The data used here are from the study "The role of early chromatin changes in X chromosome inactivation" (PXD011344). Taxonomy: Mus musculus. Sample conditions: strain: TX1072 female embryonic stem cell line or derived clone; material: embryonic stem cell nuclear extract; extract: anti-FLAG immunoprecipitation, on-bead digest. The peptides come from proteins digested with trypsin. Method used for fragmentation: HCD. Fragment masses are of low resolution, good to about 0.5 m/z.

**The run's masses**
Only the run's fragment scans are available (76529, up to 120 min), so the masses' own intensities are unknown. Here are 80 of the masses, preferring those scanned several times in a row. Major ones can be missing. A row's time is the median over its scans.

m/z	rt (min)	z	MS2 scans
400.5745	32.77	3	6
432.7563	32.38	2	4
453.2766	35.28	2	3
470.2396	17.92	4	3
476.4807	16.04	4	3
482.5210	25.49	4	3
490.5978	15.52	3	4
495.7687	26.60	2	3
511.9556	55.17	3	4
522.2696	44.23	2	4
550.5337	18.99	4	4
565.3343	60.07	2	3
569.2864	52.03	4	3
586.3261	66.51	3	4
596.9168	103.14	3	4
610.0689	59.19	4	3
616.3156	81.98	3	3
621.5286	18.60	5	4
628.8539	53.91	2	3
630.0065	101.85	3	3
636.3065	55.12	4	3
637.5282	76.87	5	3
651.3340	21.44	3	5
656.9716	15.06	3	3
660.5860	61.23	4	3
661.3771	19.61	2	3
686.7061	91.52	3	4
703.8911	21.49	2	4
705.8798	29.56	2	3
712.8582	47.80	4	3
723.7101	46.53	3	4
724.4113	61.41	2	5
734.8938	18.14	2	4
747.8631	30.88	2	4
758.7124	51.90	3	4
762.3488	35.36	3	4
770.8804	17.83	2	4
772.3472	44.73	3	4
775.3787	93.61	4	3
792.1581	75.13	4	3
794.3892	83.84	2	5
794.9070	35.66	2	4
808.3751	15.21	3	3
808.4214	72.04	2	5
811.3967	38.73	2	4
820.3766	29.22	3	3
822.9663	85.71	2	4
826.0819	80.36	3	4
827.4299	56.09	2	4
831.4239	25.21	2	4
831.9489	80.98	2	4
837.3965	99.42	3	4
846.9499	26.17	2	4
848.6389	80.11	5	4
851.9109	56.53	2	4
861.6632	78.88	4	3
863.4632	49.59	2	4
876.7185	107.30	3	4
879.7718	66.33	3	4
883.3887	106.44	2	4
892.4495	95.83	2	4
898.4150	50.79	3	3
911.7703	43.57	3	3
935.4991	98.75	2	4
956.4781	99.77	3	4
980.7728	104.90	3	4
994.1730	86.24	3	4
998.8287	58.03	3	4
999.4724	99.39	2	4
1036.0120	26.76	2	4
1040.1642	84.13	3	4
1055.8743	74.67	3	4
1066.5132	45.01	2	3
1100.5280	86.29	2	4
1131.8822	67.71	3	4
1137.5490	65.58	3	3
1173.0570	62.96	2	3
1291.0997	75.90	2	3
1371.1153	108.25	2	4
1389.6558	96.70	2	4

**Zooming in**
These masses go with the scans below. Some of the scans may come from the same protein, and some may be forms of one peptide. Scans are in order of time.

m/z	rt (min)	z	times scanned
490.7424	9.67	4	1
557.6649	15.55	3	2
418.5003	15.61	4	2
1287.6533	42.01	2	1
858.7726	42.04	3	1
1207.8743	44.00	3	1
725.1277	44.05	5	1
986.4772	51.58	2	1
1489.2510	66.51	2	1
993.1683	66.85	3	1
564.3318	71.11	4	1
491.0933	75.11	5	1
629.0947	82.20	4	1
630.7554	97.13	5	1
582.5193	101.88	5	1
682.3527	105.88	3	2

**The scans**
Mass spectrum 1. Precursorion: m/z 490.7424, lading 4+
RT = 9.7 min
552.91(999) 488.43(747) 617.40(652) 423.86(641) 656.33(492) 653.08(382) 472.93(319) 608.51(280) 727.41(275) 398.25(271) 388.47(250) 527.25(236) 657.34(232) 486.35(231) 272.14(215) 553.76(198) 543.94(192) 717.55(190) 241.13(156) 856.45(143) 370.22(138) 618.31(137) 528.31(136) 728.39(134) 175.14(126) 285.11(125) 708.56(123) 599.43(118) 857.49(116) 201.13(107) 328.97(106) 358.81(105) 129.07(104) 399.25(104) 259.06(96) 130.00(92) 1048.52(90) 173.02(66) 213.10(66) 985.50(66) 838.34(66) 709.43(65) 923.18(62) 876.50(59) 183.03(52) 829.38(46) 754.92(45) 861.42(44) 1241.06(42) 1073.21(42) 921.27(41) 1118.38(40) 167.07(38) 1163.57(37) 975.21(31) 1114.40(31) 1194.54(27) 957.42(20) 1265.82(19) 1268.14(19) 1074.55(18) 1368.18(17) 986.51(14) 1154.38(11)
Candidates, best first:
1. RQLEEAEEEATRANASR (confidence 99%)
Explained peaks: a(1)+ 129.07, y(3)++ 167.07, y(1)+ 175.14, b(2)+ 285.11, b(5)++ 328.97, a(3)+ 370.22, y(7)++ 388.47, b(3)+ 398.25, b(3)+ iso1 399.25, y(8)++ 423.86, precursor-H2O++++ 486.35, y(9)++ 488.43, b(4)+ 527.25, y(10)++ 552.91, y(11)-H2O++ 608.51, y(11)++ 617.40, y(12)++ 653.08, b(5)+ 656.33, y(13)-H2O++ 708.56, y(13)++ 717.55, b(6)+ 727.41, b(6)+ iso1 728.39, b(7)+ 856.45, b(8)+ 985.50, b(8)+ iso1 986.51, b(9)+ 1114.40

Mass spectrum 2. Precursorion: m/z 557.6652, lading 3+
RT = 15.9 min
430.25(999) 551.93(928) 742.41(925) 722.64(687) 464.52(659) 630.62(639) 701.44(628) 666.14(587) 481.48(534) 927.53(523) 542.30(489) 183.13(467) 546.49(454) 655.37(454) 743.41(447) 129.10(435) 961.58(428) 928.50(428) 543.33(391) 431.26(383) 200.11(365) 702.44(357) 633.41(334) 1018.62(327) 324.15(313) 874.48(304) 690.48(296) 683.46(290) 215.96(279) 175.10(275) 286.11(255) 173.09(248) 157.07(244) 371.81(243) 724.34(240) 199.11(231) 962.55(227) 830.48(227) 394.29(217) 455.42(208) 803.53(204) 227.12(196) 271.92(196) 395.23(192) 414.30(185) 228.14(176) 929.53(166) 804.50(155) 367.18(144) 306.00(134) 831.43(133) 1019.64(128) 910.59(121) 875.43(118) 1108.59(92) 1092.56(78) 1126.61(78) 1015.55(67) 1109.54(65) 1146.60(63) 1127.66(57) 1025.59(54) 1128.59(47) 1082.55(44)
Candidates, best first:
1. QVLALQSQLADTKKK (confidence 99%)
Explained peaks: y(1)-H2O+ 129.10, a(2)+ 200.11, b(4)-H2O+ 394.29, precursor-H2O+++ 551.93, y(11)++ 630.62, y(12)++ 666.14, y(6)+ 690.48, y(13)++ 722.64, y(7)+ 803.53, y(9)+ 1018.62, y(9)+ iso1 1019.64, y(10)+ 1146.60

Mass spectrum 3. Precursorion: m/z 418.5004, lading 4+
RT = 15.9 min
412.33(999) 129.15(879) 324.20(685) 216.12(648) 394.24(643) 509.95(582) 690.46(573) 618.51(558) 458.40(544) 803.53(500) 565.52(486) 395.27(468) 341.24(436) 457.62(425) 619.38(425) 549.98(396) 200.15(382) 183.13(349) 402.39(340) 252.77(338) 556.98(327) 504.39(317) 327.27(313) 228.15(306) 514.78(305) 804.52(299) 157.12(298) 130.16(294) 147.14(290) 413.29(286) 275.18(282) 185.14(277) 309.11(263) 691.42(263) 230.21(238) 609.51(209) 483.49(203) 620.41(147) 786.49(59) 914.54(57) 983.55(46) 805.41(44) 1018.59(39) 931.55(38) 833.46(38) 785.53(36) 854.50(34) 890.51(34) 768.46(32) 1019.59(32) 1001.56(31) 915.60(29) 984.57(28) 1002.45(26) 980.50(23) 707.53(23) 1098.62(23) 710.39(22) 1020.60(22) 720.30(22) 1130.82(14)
Same neutral mass as scan 2, at another charge and at about the same time. Shared peaks include that scan's y(6)+, y(7)+ and y(9)+.
Candidates, best first:
1. QVLALQSQLADTKKK (confidence 99%)
Explained peaks: y(1)-H2O+ 129.15, y(1)+ 147.14, a(2)+ 200.15, b(2)+ 228.15, y(4)++ 252.77, y(2)+ 275.18, b(3)-NH3+ 324.20, b(3)+ 341.24, b(4)-H2O+ 394.24, y(7)++ 402.39, b(4)+ 412.33, b(4)+ iso1 413.29, y(4)+ 504.39, y(9)++ 509.95, y(5)+ 619.38, y(5)+ iso1 620.41, y(6)+ 690.46, y(6)+ iso1 691.42, y(7)-H2O+ 785.53, y(7)-NH3+ 786.49, y(7)+ 803.53, y(7)+ iso1 804.52, y(8)-NH3+ 914.54, y(8)-NH3+ iso1 915.60, y(8)+ 931.55, y(9)-NH3+ 1001.56, y(9)+ 1018.59, y(9)+ iso1 1019.59

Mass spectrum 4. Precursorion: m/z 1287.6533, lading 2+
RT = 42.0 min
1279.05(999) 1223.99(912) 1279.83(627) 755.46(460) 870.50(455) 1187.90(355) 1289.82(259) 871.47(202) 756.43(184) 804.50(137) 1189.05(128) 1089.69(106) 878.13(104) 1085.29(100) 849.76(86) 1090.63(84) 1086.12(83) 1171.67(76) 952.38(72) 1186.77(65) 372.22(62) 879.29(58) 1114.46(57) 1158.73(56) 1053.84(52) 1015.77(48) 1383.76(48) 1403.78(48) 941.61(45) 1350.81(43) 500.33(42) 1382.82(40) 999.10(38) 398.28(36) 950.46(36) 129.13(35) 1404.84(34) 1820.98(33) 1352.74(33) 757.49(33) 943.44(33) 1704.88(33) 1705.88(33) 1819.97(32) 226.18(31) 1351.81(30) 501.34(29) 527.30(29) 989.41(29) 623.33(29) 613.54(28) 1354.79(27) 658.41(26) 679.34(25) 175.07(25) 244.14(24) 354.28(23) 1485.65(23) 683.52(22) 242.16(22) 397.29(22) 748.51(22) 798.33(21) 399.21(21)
Candidates, best first:
1. LQRELDDATEANEGLSREVSTLK (confidence 90%)
Explained peaks: y(1)-H2O+ 129.13, b(3)+ 398.28, b(4)+ 527.30, b(5)-NH3+ 623.33, b(6)+ 755.46, b(6)+ iso1 756.43, b(7)+ 870.50, b(7)+ iso1 871.47, b(8)+ 941.61, y(10)+ 1089.69, y(10)+ iso1 1090.63, b(10)+ 1171.67, precursor-H2O++ 1279.05, y(13)+ 1403.78, y(13)+ iso1 1404.84, b(13)+ 1485.65, y(16)+ 1704.88, y(16)+ iso1 1705.88, y(17)+ 1819.97, y(17)+ iso1 1820.98

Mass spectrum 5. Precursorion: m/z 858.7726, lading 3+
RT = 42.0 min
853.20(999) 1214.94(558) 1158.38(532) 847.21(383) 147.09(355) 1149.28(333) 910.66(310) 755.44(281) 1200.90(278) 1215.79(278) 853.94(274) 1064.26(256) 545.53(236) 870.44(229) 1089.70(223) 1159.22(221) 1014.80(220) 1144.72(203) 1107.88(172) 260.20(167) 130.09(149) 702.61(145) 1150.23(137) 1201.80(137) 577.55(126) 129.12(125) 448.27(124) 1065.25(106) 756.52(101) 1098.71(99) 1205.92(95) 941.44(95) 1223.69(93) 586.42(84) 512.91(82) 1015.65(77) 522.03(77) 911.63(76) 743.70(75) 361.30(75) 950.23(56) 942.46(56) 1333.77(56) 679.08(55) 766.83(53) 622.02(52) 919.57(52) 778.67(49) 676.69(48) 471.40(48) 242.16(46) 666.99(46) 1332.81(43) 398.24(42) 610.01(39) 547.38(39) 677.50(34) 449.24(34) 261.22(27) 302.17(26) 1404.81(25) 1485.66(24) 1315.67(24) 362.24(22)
Same neutral mass as scan 4, at another charge and at about the same time. Recurring here: scan 4's b(3)+, b(6)+, b(7)+, b(8)+, b(13)+ and y(10)+.
Candidates, best first:
1. LQRELDDATEANEGLSREVSTLK (confidence 99%)
Explained peaks: y(1)-H2O+ 129.12, y(1)-NH3+ 130.09, y(1)+ 147.09, y(2)+ 260.20, y(3)+ 361.30, y(3)+ iso1 362.24, b(3)+ 398.24, y(4)+ 448.27, y(4)+ iso1 449.24, b(8)++ 471.40, b(9)-H2O++ 512.91, y(10)++ or y(15)+++ 545.53, y(5)+ 547.38, b(10)++ 586.42, y(11)++ 610.01, b(11)++ 622.02, y(12)++ 666.99, b(12)++ 679.08, y(13)++ 702.61, b(6)+ 755.44, b(6)+ iso1 756.52, y(14)++ 766.83, b(7)+ 870.44, y(17)++ 910.66, y(8)+ 919.57, b(8)+ 941.44, b(8)+ iso1 942.46, b(17)++ 950.23, b(18)++ 1014.80, b(19)++ 1064.26, y(10)+ 1089.70, b(20)-H2O++ 1098.71, b(20)++ 1107.88, b(21)-H2O++ 1149.28, b(21)++ 1158.38, b(22)-H2O++ or b(22)-NH3++ 1205.92, b(22)++ 1214.94, y(12)-NH3+ 1315.67, y(12)+ 1332.81, b(13)+ 1485.66

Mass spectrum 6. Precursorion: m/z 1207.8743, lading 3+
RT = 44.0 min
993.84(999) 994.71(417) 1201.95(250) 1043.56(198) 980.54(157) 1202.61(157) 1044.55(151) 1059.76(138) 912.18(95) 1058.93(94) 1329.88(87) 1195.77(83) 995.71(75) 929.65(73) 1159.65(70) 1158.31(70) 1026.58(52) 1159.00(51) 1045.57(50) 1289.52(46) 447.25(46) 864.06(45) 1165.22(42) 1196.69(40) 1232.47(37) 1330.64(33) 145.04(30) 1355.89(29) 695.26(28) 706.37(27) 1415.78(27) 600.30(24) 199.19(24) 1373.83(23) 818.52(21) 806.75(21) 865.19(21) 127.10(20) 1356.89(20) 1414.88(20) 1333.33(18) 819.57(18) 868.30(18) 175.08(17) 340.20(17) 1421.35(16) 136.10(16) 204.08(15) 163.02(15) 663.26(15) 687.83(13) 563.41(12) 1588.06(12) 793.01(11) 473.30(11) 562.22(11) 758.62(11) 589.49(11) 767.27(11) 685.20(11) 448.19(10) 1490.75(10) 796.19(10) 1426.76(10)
Candidates, best first:
1. RMPSQPLTDSMEDFYPNKNHGPDSGIGSDNGEK at M+1 (confidence 60%)
2. RMPSQPLTDSMEDFYPNKN(+0.98)HGPDSGIGSDNGEK (confidence 20%)
3. RMPSQPLTDSMEDFYPN(+0.98)KNHGPDSGIGSDNGEK (confidence 10%)
Explained peaks under the best match: y(4)+ 447.25, y(4)+ iso1 448.19, b(5)+ 600.30, y(7)+ 706.37, y(16)++ 806.75, b(14)++ 818.52, y(18)++ 912.18, y(19)++ 993.84, b(9)+ 1026.58, b(29)+++ 1058.93, b(32)+++ 1159.00, precursor-H2O+++ 1201.95, y(13)+ 1232.47, b(23)++ 1329.88, y(25)++ 1355.89, b(12)+ 1373.83

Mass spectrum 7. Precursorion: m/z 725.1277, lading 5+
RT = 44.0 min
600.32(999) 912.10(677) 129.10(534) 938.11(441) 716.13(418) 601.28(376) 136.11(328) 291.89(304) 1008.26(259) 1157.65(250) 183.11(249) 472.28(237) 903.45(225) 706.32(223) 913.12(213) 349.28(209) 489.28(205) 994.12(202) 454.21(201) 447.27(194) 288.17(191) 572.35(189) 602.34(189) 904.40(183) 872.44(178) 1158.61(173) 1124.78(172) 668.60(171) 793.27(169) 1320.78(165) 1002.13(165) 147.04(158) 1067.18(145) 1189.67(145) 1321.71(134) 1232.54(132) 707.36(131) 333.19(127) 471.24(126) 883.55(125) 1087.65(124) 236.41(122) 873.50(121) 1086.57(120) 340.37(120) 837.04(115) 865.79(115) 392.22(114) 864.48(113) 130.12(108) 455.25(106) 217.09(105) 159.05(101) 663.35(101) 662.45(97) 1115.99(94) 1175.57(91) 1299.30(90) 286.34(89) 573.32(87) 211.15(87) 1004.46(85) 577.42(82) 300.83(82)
Candidates, best first:
1. RMPSQPLTDSMEDFYPNKNHGPDSGIGSDNGEK at M+1 (confidence 95%)
Explained peaks: a(1)+ or y(1)-H2O+ 129.10, imm(Y) 136.11, y(1)+ 147.04, b(2)+ 288.17, b(5)++ 300.83, y(3)+ 333.19, b(6)++ 349.28, y(4)+ 447.27, b(4)-H2O+ 454.21, b(4)+ 472.28, a(5)+ 572.35, b(5)+ 600.32, b(5)+ iso1 601.28, y(7)+ 706.32, y(7)+ iso1 707.36, y(23)+++ 837.04, a(8)+ 883.55, y(18)++ 912.10, y(26)+++ 938.11, y(20)++ 1067.18, y(21)++ 1124.78, y(12)+ 1175.57, y(13)+ 1232.54, b(23)-H2O++ 1320.78

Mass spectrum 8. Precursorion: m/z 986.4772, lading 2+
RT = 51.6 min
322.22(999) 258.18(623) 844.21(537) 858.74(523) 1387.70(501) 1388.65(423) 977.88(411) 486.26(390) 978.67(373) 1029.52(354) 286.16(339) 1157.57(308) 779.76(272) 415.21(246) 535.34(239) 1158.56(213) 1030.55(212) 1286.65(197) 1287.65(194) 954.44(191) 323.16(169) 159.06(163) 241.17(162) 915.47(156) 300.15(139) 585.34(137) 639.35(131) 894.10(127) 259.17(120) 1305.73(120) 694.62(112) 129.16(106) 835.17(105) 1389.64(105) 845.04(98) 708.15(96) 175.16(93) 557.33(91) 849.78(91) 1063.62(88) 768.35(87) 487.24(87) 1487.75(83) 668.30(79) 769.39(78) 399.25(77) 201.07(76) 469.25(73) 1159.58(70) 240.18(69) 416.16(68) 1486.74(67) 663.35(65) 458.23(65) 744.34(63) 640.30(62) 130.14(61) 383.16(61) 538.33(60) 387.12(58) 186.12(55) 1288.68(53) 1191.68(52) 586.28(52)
Candidates, best first:
1. WVEAVTEKNFETTDFR (confidence 99%)
Explained peaks: y(1)+ 175.16, a(2)+ 258.18, b(2)+ 286.16, y(2)+ 322.22, a(3)+ 387.12, b(3)+ 415.21, b(3)+ iso1 416.16, a(4)+ 458.23, b(4)-NH3+ 469.25, b(4)+ 486.26, b(4)+ iso1 487.24, y(4)+ 538.33, a(5)+ 557.33, b(5)+ 585.34, b(5)+ iso1 586.28, y(5)+ 639.35, y(5)+ iso1 640.30, b(6)-H2O+ 668.30, y(11)++ 694.62, y(12)++ 744.34, y(6)+ 768.35, y(14)++ 844.21, y(7)+ 915.47, precursor-H2O++ 977.88, y(8)+ 1029.52, y(8)+ iso1 1030.55, y(9)+ 1157.57, y(9)+ iso1 1158.56, y(10)+ 1286.65, y(10)+ iso1 1287.65, y(11)+ 1387.70, y(11)+ iso1 1388.65, y(12)+ 1486.74

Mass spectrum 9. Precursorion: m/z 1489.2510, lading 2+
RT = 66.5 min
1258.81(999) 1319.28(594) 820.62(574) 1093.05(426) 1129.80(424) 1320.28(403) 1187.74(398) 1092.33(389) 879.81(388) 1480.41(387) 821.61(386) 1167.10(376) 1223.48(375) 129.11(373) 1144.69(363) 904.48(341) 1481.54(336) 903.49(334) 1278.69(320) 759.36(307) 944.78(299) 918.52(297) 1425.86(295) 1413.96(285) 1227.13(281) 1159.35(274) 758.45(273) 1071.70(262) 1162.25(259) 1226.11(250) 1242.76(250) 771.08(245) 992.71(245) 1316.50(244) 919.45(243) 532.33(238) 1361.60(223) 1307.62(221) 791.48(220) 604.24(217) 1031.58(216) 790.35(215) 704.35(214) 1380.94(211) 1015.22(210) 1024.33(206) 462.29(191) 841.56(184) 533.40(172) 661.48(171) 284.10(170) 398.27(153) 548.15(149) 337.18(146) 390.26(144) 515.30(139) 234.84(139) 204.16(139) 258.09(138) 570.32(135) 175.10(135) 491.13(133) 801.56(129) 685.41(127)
Candidates, best first:
1. FAKDAAGLESQLQDTQELLQEETRQK at M+1 (confidence 85%)
2. other (confidence 15%)
Explained peaks: y(1)-H2O+ 129.11, y(2)-NH3+ 258.09, b(4)+ 462.29, b(5)-H2O+ or y(4)-NH3+ 515.30, y(4)+ 532.33, b(6)+ 604.24, y(5)+ or b(7)+ 661.48, y(6)+ 790.35, b(9)+ 903.49, y(7)+ 918.52, y(8)+ 1031.58, y(9)+ 1144.69, b(22)++ 1223.48

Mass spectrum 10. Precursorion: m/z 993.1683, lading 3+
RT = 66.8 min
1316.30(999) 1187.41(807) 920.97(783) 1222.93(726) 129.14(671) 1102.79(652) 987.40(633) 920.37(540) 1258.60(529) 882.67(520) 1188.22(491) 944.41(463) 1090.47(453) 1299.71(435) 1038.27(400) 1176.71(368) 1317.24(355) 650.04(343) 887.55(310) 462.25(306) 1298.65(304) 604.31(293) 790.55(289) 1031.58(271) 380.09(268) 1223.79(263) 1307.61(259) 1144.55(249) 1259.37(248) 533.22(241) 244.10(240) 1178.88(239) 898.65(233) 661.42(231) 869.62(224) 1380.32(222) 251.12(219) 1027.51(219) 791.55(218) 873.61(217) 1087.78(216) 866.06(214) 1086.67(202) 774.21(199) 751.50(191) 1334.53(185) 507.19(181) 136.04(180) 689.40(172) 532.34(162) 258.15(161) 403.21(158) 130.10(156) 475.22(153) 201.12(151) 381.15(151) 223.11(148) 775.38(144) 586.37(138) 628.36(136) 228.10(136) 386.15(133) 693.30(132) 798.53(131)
Candidates, best first:
1. FAKDAAGLESQLQ(+0.98)DTQELLQEETRQK (confidence 35%)
2. FAKDAAGLESQ(+0.98)LQDTQELLQEETRQK (confidence 35%)
3. FAKDAAGLESQLQDTQ(+0.98)ELLQEETRQK (confidence 15%)
The site of the modification is ambiguous.
Explained peaks under the best match: y(1)-H2O+ 129.14, b(2)-H2O+ 201.12, b(4)+ 462.25, y(4)+ 532.34, b(5)+ 533.22, b(6)-H2O+ 586.37, b(6)+ 604.31, y(5)+ or b(7)+ 661.42, y(6)+ 790.55, y(25)+++ 944.41, precursor-H2O+++ 987.40, y(8)+ 1031.58, y(17)++ 1038.27, y(18)++ 1102.79, y(9)+ 1144.55, y(20)++ 1187.41, y(21)++ 1222.93, y(22)++ 1258.60, y(23)++ 1316.30, y(24)++ 1380.32

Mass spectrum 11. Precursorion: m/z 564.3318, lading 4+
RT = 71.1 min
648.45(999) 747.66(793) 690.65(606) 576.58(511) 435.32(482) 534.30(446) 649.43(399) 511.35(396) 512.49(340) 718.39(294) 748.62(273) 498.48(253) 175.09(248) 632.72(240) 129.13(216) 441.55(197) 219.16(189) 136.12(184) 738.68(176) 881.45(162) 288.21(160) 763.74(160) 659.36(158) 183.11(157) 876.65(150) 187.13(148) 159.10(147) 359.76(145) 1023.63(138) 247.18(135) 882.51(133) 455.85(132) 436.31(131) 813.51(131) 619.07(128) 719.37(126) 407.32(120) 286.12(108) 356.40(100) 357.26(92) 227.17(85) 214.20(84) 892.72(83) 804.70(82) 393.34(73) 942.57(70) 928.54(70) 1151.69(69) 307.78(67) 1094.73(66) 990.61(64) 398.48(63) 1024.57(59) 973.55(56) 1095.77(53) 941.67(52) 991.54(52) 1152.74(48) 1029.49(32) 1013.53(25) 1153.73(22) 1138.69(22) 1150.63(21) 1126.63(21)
Candidates, best first:
1. KINRLSTPIAGLDNINVFLR (confidence 99%)
Explained peaks: y(1)+ 175.09, a(2)+ 214.20, y(2)+ 288.21, b(3)+ 356.40, b(7)++ 407.32, y(3)+ 435.32, y(3)+ iso1 436.31, b(8)++ 455.85, y(4)+ 534.30, b(11)++ 576.58, y(5)+ 648.45, y(5)+ iso1 649.43, b(13)++ 690.65, b(14)-H2O++ 738.68, b(14)++ 747.66, b(7)+ 813.51, y(8)-NH3+ 973.55, y(8)+ 990.61, b(9)+ 1023.63, b(9)+ iso1 1024.57, b(10)+ 1094.73, b(10)+ iso1 1095.77, b(11)+ 1151.69, b(11)+ iso1 1152.74

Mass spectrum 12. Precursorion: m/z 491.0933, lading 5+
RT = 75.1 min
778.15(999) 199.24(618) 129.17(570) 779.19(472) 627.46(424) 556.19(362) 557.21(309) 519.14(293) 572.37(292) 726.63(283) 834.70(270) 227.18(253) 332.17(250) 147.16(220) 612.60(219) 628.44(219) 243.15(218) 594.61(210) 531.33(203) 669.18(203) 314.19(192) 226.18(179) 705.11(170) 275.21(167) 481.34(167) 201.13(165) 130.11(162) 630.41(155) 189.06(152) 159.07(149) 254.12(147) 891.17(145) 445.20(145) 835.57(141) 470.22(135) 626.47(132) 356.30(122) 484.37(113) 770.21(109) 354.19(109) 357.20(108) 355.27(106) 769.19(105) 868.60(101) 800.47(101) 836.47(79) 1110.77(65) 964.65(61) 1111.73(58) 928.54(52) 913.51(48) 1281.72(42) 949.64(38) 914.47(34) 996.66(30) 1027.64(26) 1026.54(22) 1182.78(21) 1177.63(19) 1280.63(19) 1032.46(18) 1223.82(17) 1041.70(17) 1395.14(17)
Candidates, best first:
1. ASLENGVLLCDLINKLKPGVVKK (confidence 99%)
Explained peaks: y(1)-H2O+ 129.17, y(1)+ 147.16, b(2)+ 159.07, b(3)-H2O+ 254.12, y(2)+ 275.21, y(6)++ 314.19, y(3)-H2O+ 356.30, y(14)+++ 519.14, y(10)++ 556.19, b(6)+ 572.37, y(16)+++ 594.61, y(11)++ 612.60, y(6)+ 627.46, y(6)+ iso1 628.44, y(12)++ 669.18, y(13)++ or b(21)+++ 726.63, y(14)-H2O++ or b(22)+++ 769.19, y(14)++ 778.15, y(15)++ 834.70, y(8)+ 868.60, y(16)++ 891.17, b(17)++ 913.51, y(9)+ 996.66, y(19)++ 1026.54, y(10)+ 1110.77, y(10)+ iso1 1111.73, y(11)+ 1223.82

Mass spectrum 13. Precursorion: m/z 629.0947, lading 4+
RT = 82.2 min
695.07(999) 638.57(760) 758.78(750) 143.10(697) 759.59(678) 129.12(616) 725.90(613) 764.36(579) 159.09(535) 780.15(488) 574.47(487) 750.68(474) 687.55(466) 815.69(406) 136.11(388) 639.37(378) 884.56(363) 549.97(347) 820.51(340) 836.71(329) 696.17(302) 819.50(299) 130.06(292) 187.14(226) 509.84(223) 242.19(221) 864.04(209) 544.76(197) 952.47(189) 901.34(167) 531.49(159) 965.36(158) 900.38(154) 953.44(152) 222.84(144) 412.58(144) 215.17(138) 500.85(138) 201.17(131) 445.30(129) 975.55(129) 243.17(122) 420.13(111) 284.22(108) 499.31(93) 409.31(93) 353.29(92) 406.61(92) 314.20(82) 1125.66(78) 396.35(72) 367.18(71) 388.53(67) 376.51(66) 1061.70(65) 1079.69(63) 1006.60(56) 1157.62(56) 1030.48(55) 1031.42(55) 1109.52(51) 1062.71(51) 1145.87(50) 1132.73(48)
Candidates, best first:
1. LKSLEAEILQLQEELASSERAR (confidence 99%)
Explained peaks: b(2)+ 242.19, y(6)++ 353.29, y(8)++ 445.30, b(9)++ 499.31, y(9)++ 509.84, y(4)+ 531.49, y(10)++ 574.47, y(11)++ 638.57, y(12)++ 695.07, y(13)++ 758.78, y(14)++ 815.69, b(8)+ 884.56, b(10)+ 1125.66

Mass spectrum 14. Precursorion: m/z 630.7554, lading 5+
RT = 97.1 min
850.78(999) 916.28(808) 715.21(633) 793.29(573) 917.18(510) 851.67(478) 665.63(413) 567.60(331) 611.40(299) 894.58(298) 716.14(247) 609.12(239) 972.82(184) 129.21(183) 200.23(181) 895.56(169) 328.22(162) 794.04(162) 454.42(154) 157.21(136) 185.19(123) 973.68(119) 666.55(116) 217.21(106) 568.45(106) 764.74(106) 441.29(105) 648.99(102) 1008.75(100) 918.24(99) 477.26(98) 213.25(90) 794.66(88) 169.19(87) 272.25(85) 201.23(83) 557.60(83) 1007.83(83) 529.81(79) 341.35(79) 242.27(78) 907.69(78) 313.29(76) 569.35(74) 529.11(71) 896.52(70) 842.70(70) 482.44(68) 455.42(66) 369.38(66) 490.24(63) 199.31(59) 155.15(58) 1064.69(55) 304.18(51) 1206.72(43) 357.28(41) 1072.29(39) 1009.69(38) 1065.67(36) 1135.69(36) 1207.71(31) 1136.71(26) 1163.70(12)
Candidates, best first:
1. LKVILPDDIGAALMDGVVLCHLANHIRPR (confidence 99%)
Explained peaks: y(1)-H2O+ 157.21, b(2)+ 242.27, y(2)+ 272.25, a(3)+ 313.29, b(3)+ 341.35, b(4)+ 454.42, y(14)+++ 529.11, y(9)++ 557.60, b(5)+ or y(15)+++ 567.60, y(10)++ 609.12, y(16)+++ 611.40, y(17)+++ 648.99, y(11)++ 665.63, y(12)++ or y(20)+++ 715.21, y(13)++ 764.74, y(14)++ 793.29, y(15)++ 850.78, b(8)+ 894.58, b(8)+ iso1 895.56, y(16)++ 916.28, y(17)++ 972.82, b(9)+ or y(18)++ 1007.83, b(10)+ 1064.69, b(10)+ iso1 1065.67, y(20)++ 1072.29, b(11)+ 1135.69, b(11)+ iso1 1136.71, b(12)+ 1206.72, b(12)+ iso1 1207.71

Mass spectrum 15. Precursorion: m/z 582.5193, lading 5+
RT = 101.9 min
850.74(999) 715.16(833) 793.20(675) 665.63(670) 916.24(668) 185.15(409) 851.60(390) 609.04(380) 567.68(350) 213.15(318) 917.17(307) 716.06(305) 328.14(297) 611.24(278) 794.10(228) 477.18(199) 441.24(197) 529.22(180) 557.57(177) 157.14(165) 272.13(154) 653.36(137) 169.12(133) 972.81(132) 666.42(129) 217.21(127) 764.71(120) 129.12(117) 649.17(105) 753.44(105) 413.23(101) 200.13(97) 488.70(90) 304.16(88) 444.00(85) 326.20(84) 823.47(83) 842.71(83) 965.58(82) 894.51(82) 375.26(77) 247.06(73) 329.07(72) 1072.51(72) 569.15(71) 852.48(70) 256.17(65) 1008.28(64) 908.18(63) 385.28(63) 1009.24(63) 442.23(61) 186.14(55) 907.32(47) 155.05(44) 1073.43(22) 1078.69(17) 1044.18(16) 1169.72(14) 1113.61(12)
Against scan 14, the neutral mass is about 241.18 Da lighter. Recurring here: that scan's y(13)++, y(14)++, y(14)+++, y(15)++, y(16)++, y(16)+++, y(17)++ and y(20)++. Shifted by that mass: that scan's b(4)+ to 213.15 (b(2)+ here), b(8)+ to 653.36 (b(6)+ here), b(10)+ to 823.47 (b(8)+ here), b(11)+ to 894.51 (b(9)+ here), b(12)+ to 965.58 (b(10)+ here).
Candidates, best first:
1. VILPDDIGAALMDGVVLCHLANHIRPR (confidence 99%)
Explained peaks: y(1)-H2O+ 157.14, a(2)+ 185.15, b(2)+ 213.15, y(2)+ 272.13, b(3)+ 326.20, y(8)++ 488.70, y(14)+++ 529.22, y(9)++ 557.57, y(15)+++ 567.68, y(10)++ 609.04, y(16)+++ 611.24, b(6)+ 653.36, y(11)++ 665.63, y(20)+++ or y(12)++ 715.16, y(13)++ 764.71, y(14)++ 793.20, b(8)+ 823.47, y(15)++ 850.74, b(9)+ 894.51, y(16)++ 916.24, b(10)+ 965.58, y(17)++ 972.81, y(18)++ 1008.28, y(20)++ 1072.51, b(11)+ 1078.69, y(9)+ 1113.61

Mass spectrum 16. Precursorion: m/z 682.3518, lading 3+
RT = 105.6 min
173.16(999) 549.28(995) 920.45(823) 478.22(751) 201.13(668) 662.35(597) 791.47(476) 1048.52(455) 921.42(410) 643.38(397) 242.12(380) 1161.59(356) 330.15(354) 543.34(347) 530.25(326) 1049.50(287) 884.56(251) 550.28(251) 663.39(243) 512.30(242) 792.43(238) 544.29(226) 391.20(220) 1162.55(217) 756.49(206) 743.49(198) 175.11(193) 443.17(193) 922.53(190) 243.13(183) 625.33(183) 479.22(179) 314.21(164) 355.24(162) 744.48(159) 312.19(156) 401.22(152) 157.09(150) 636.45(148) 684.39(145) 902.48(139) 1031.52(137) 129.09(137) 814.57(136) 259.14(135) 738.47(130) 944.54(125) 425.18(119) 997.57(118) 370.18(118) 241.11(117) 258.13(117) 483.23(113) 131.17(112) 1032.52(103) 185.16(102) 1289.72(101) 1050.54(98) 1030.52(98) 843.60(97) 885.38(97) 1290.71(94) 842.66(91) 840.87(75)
Candidates, best first:
1. SLEAEILQLQEELASSER (confidence 99%)
Explained peaks: y(1)-H2O+ 157.09, a(2)+ 173.16, y(1)+ 175.11, b(2)+ 201.13, b(3)-H2O+ 312.19, b(3)+ 330.15, y(3)+ 391.20, b(4)+ 401.22, y(4)+ 478.22, y(4)+ iso1 479.22, b(5)-H2O+ 512.30, b(5)+ 530.25, y(5)+ 549.28, y(5)+ iso1 550.28, b(6)-H2O+ 625.33, y(11)-H2O++ 636.45, b(6)+ 643.38, y(6)+ 662.35, y(6)+ iso1 663.39, b(7)-H2O+ 738.47, b(7)+ 756.49, y(7)+ 791.47, y(7)+ iso1 792.43, b(8)+ 884.56, b(8)+ iso1 885.38, y(8)-H2O+ 902.48, y(8)+ 920.45, y(8)+ iso1 921.42, b(9)+ 997.57, y(9)-H2O+ 1030.52, y(9)-NH3+ 1031.52, y(9)-NH3+ iso1 1032.52, y(9)+ 1048.52, y(9)+ iso1 1049.50, y(10)+ 1161.59, y(10)+ iso1 1162.55, y(11)+ 1289.72, y(11)+ iso1 1290.71

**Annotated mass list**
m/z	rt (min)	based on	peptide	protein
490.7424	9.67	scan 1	RQLEEAEEEATRANASR	Myh10
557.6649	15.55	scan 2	QVLALQSQLADTKKK	Myh10
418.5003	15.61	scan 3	QVLALQSQLADTKKK	Myh10
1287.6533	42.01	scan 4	LQRELDDATEANEGLSREVSTLK	Myh10
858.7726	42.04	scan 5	LQRELDDATEANEGLSREVSTLK	Myh10
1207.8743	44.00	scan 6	RMPSQPLTDSMEDFYPNKNHGPDSGIGSDNGEK at M+1 (modification uncertain)	Lrch2
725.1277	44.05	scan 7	RMPSQPLTDSMEDFYPNKNHGPDSGIGSDNGEK at M+1	Lrch2
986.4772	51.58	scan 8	WVEAVTEKNFETTDFR	Lmo7
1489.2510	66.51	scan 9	FAKDAAGLESQLQDTQELLQEETRQK at M+1	Myh10
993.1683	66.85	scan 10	FAKDAAGLESQLQ(+0.98)DTQELLQEETRQK (site uncertain)	Myh10
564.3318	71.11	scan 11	KINRLSTPIAGLDNINVFLR	Lmo7
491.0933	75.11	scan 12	ASLENGVLLCDLINKLKPGVVKK	Lmo7
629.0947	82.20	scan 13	LKSLEAEILQLQEELASSERAR	Myh10
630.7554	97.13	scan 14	LKVILPDDIGAALMDGVVLCHLANHIRPR	Lrch2
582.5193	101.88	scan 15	VILPDDIGAALMDGVVLCHLANHIRPR	Lrch2
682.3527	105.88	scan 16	SLEAEILQLQEELASSER	Myh10

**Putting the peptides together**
- Scans 1, 2, 3, 4, 5, 9, 10, 13 and 16: 6 peptides of Myosin-10 (Myh10, Q61879). These scans cover residues 1306-1331, 1365-1379, 1682-1703, 1884-1900 and 1903-1925 of its 1976 residues.
- Scans 6, 7, 14 and 15: 3 peptides of Leucine-rich repeat and calponin homology domain-containing protein 2 (Lrch2, Q3UMG5). These scans cover residues 332-364 and 668-696 of its 773 residues.
- Scans 8, 11 and 12: 3 peptides of LIM domain only 7 (Lmo7, E9PYF4). These scans cover residues 21-78 of its 1699 residues.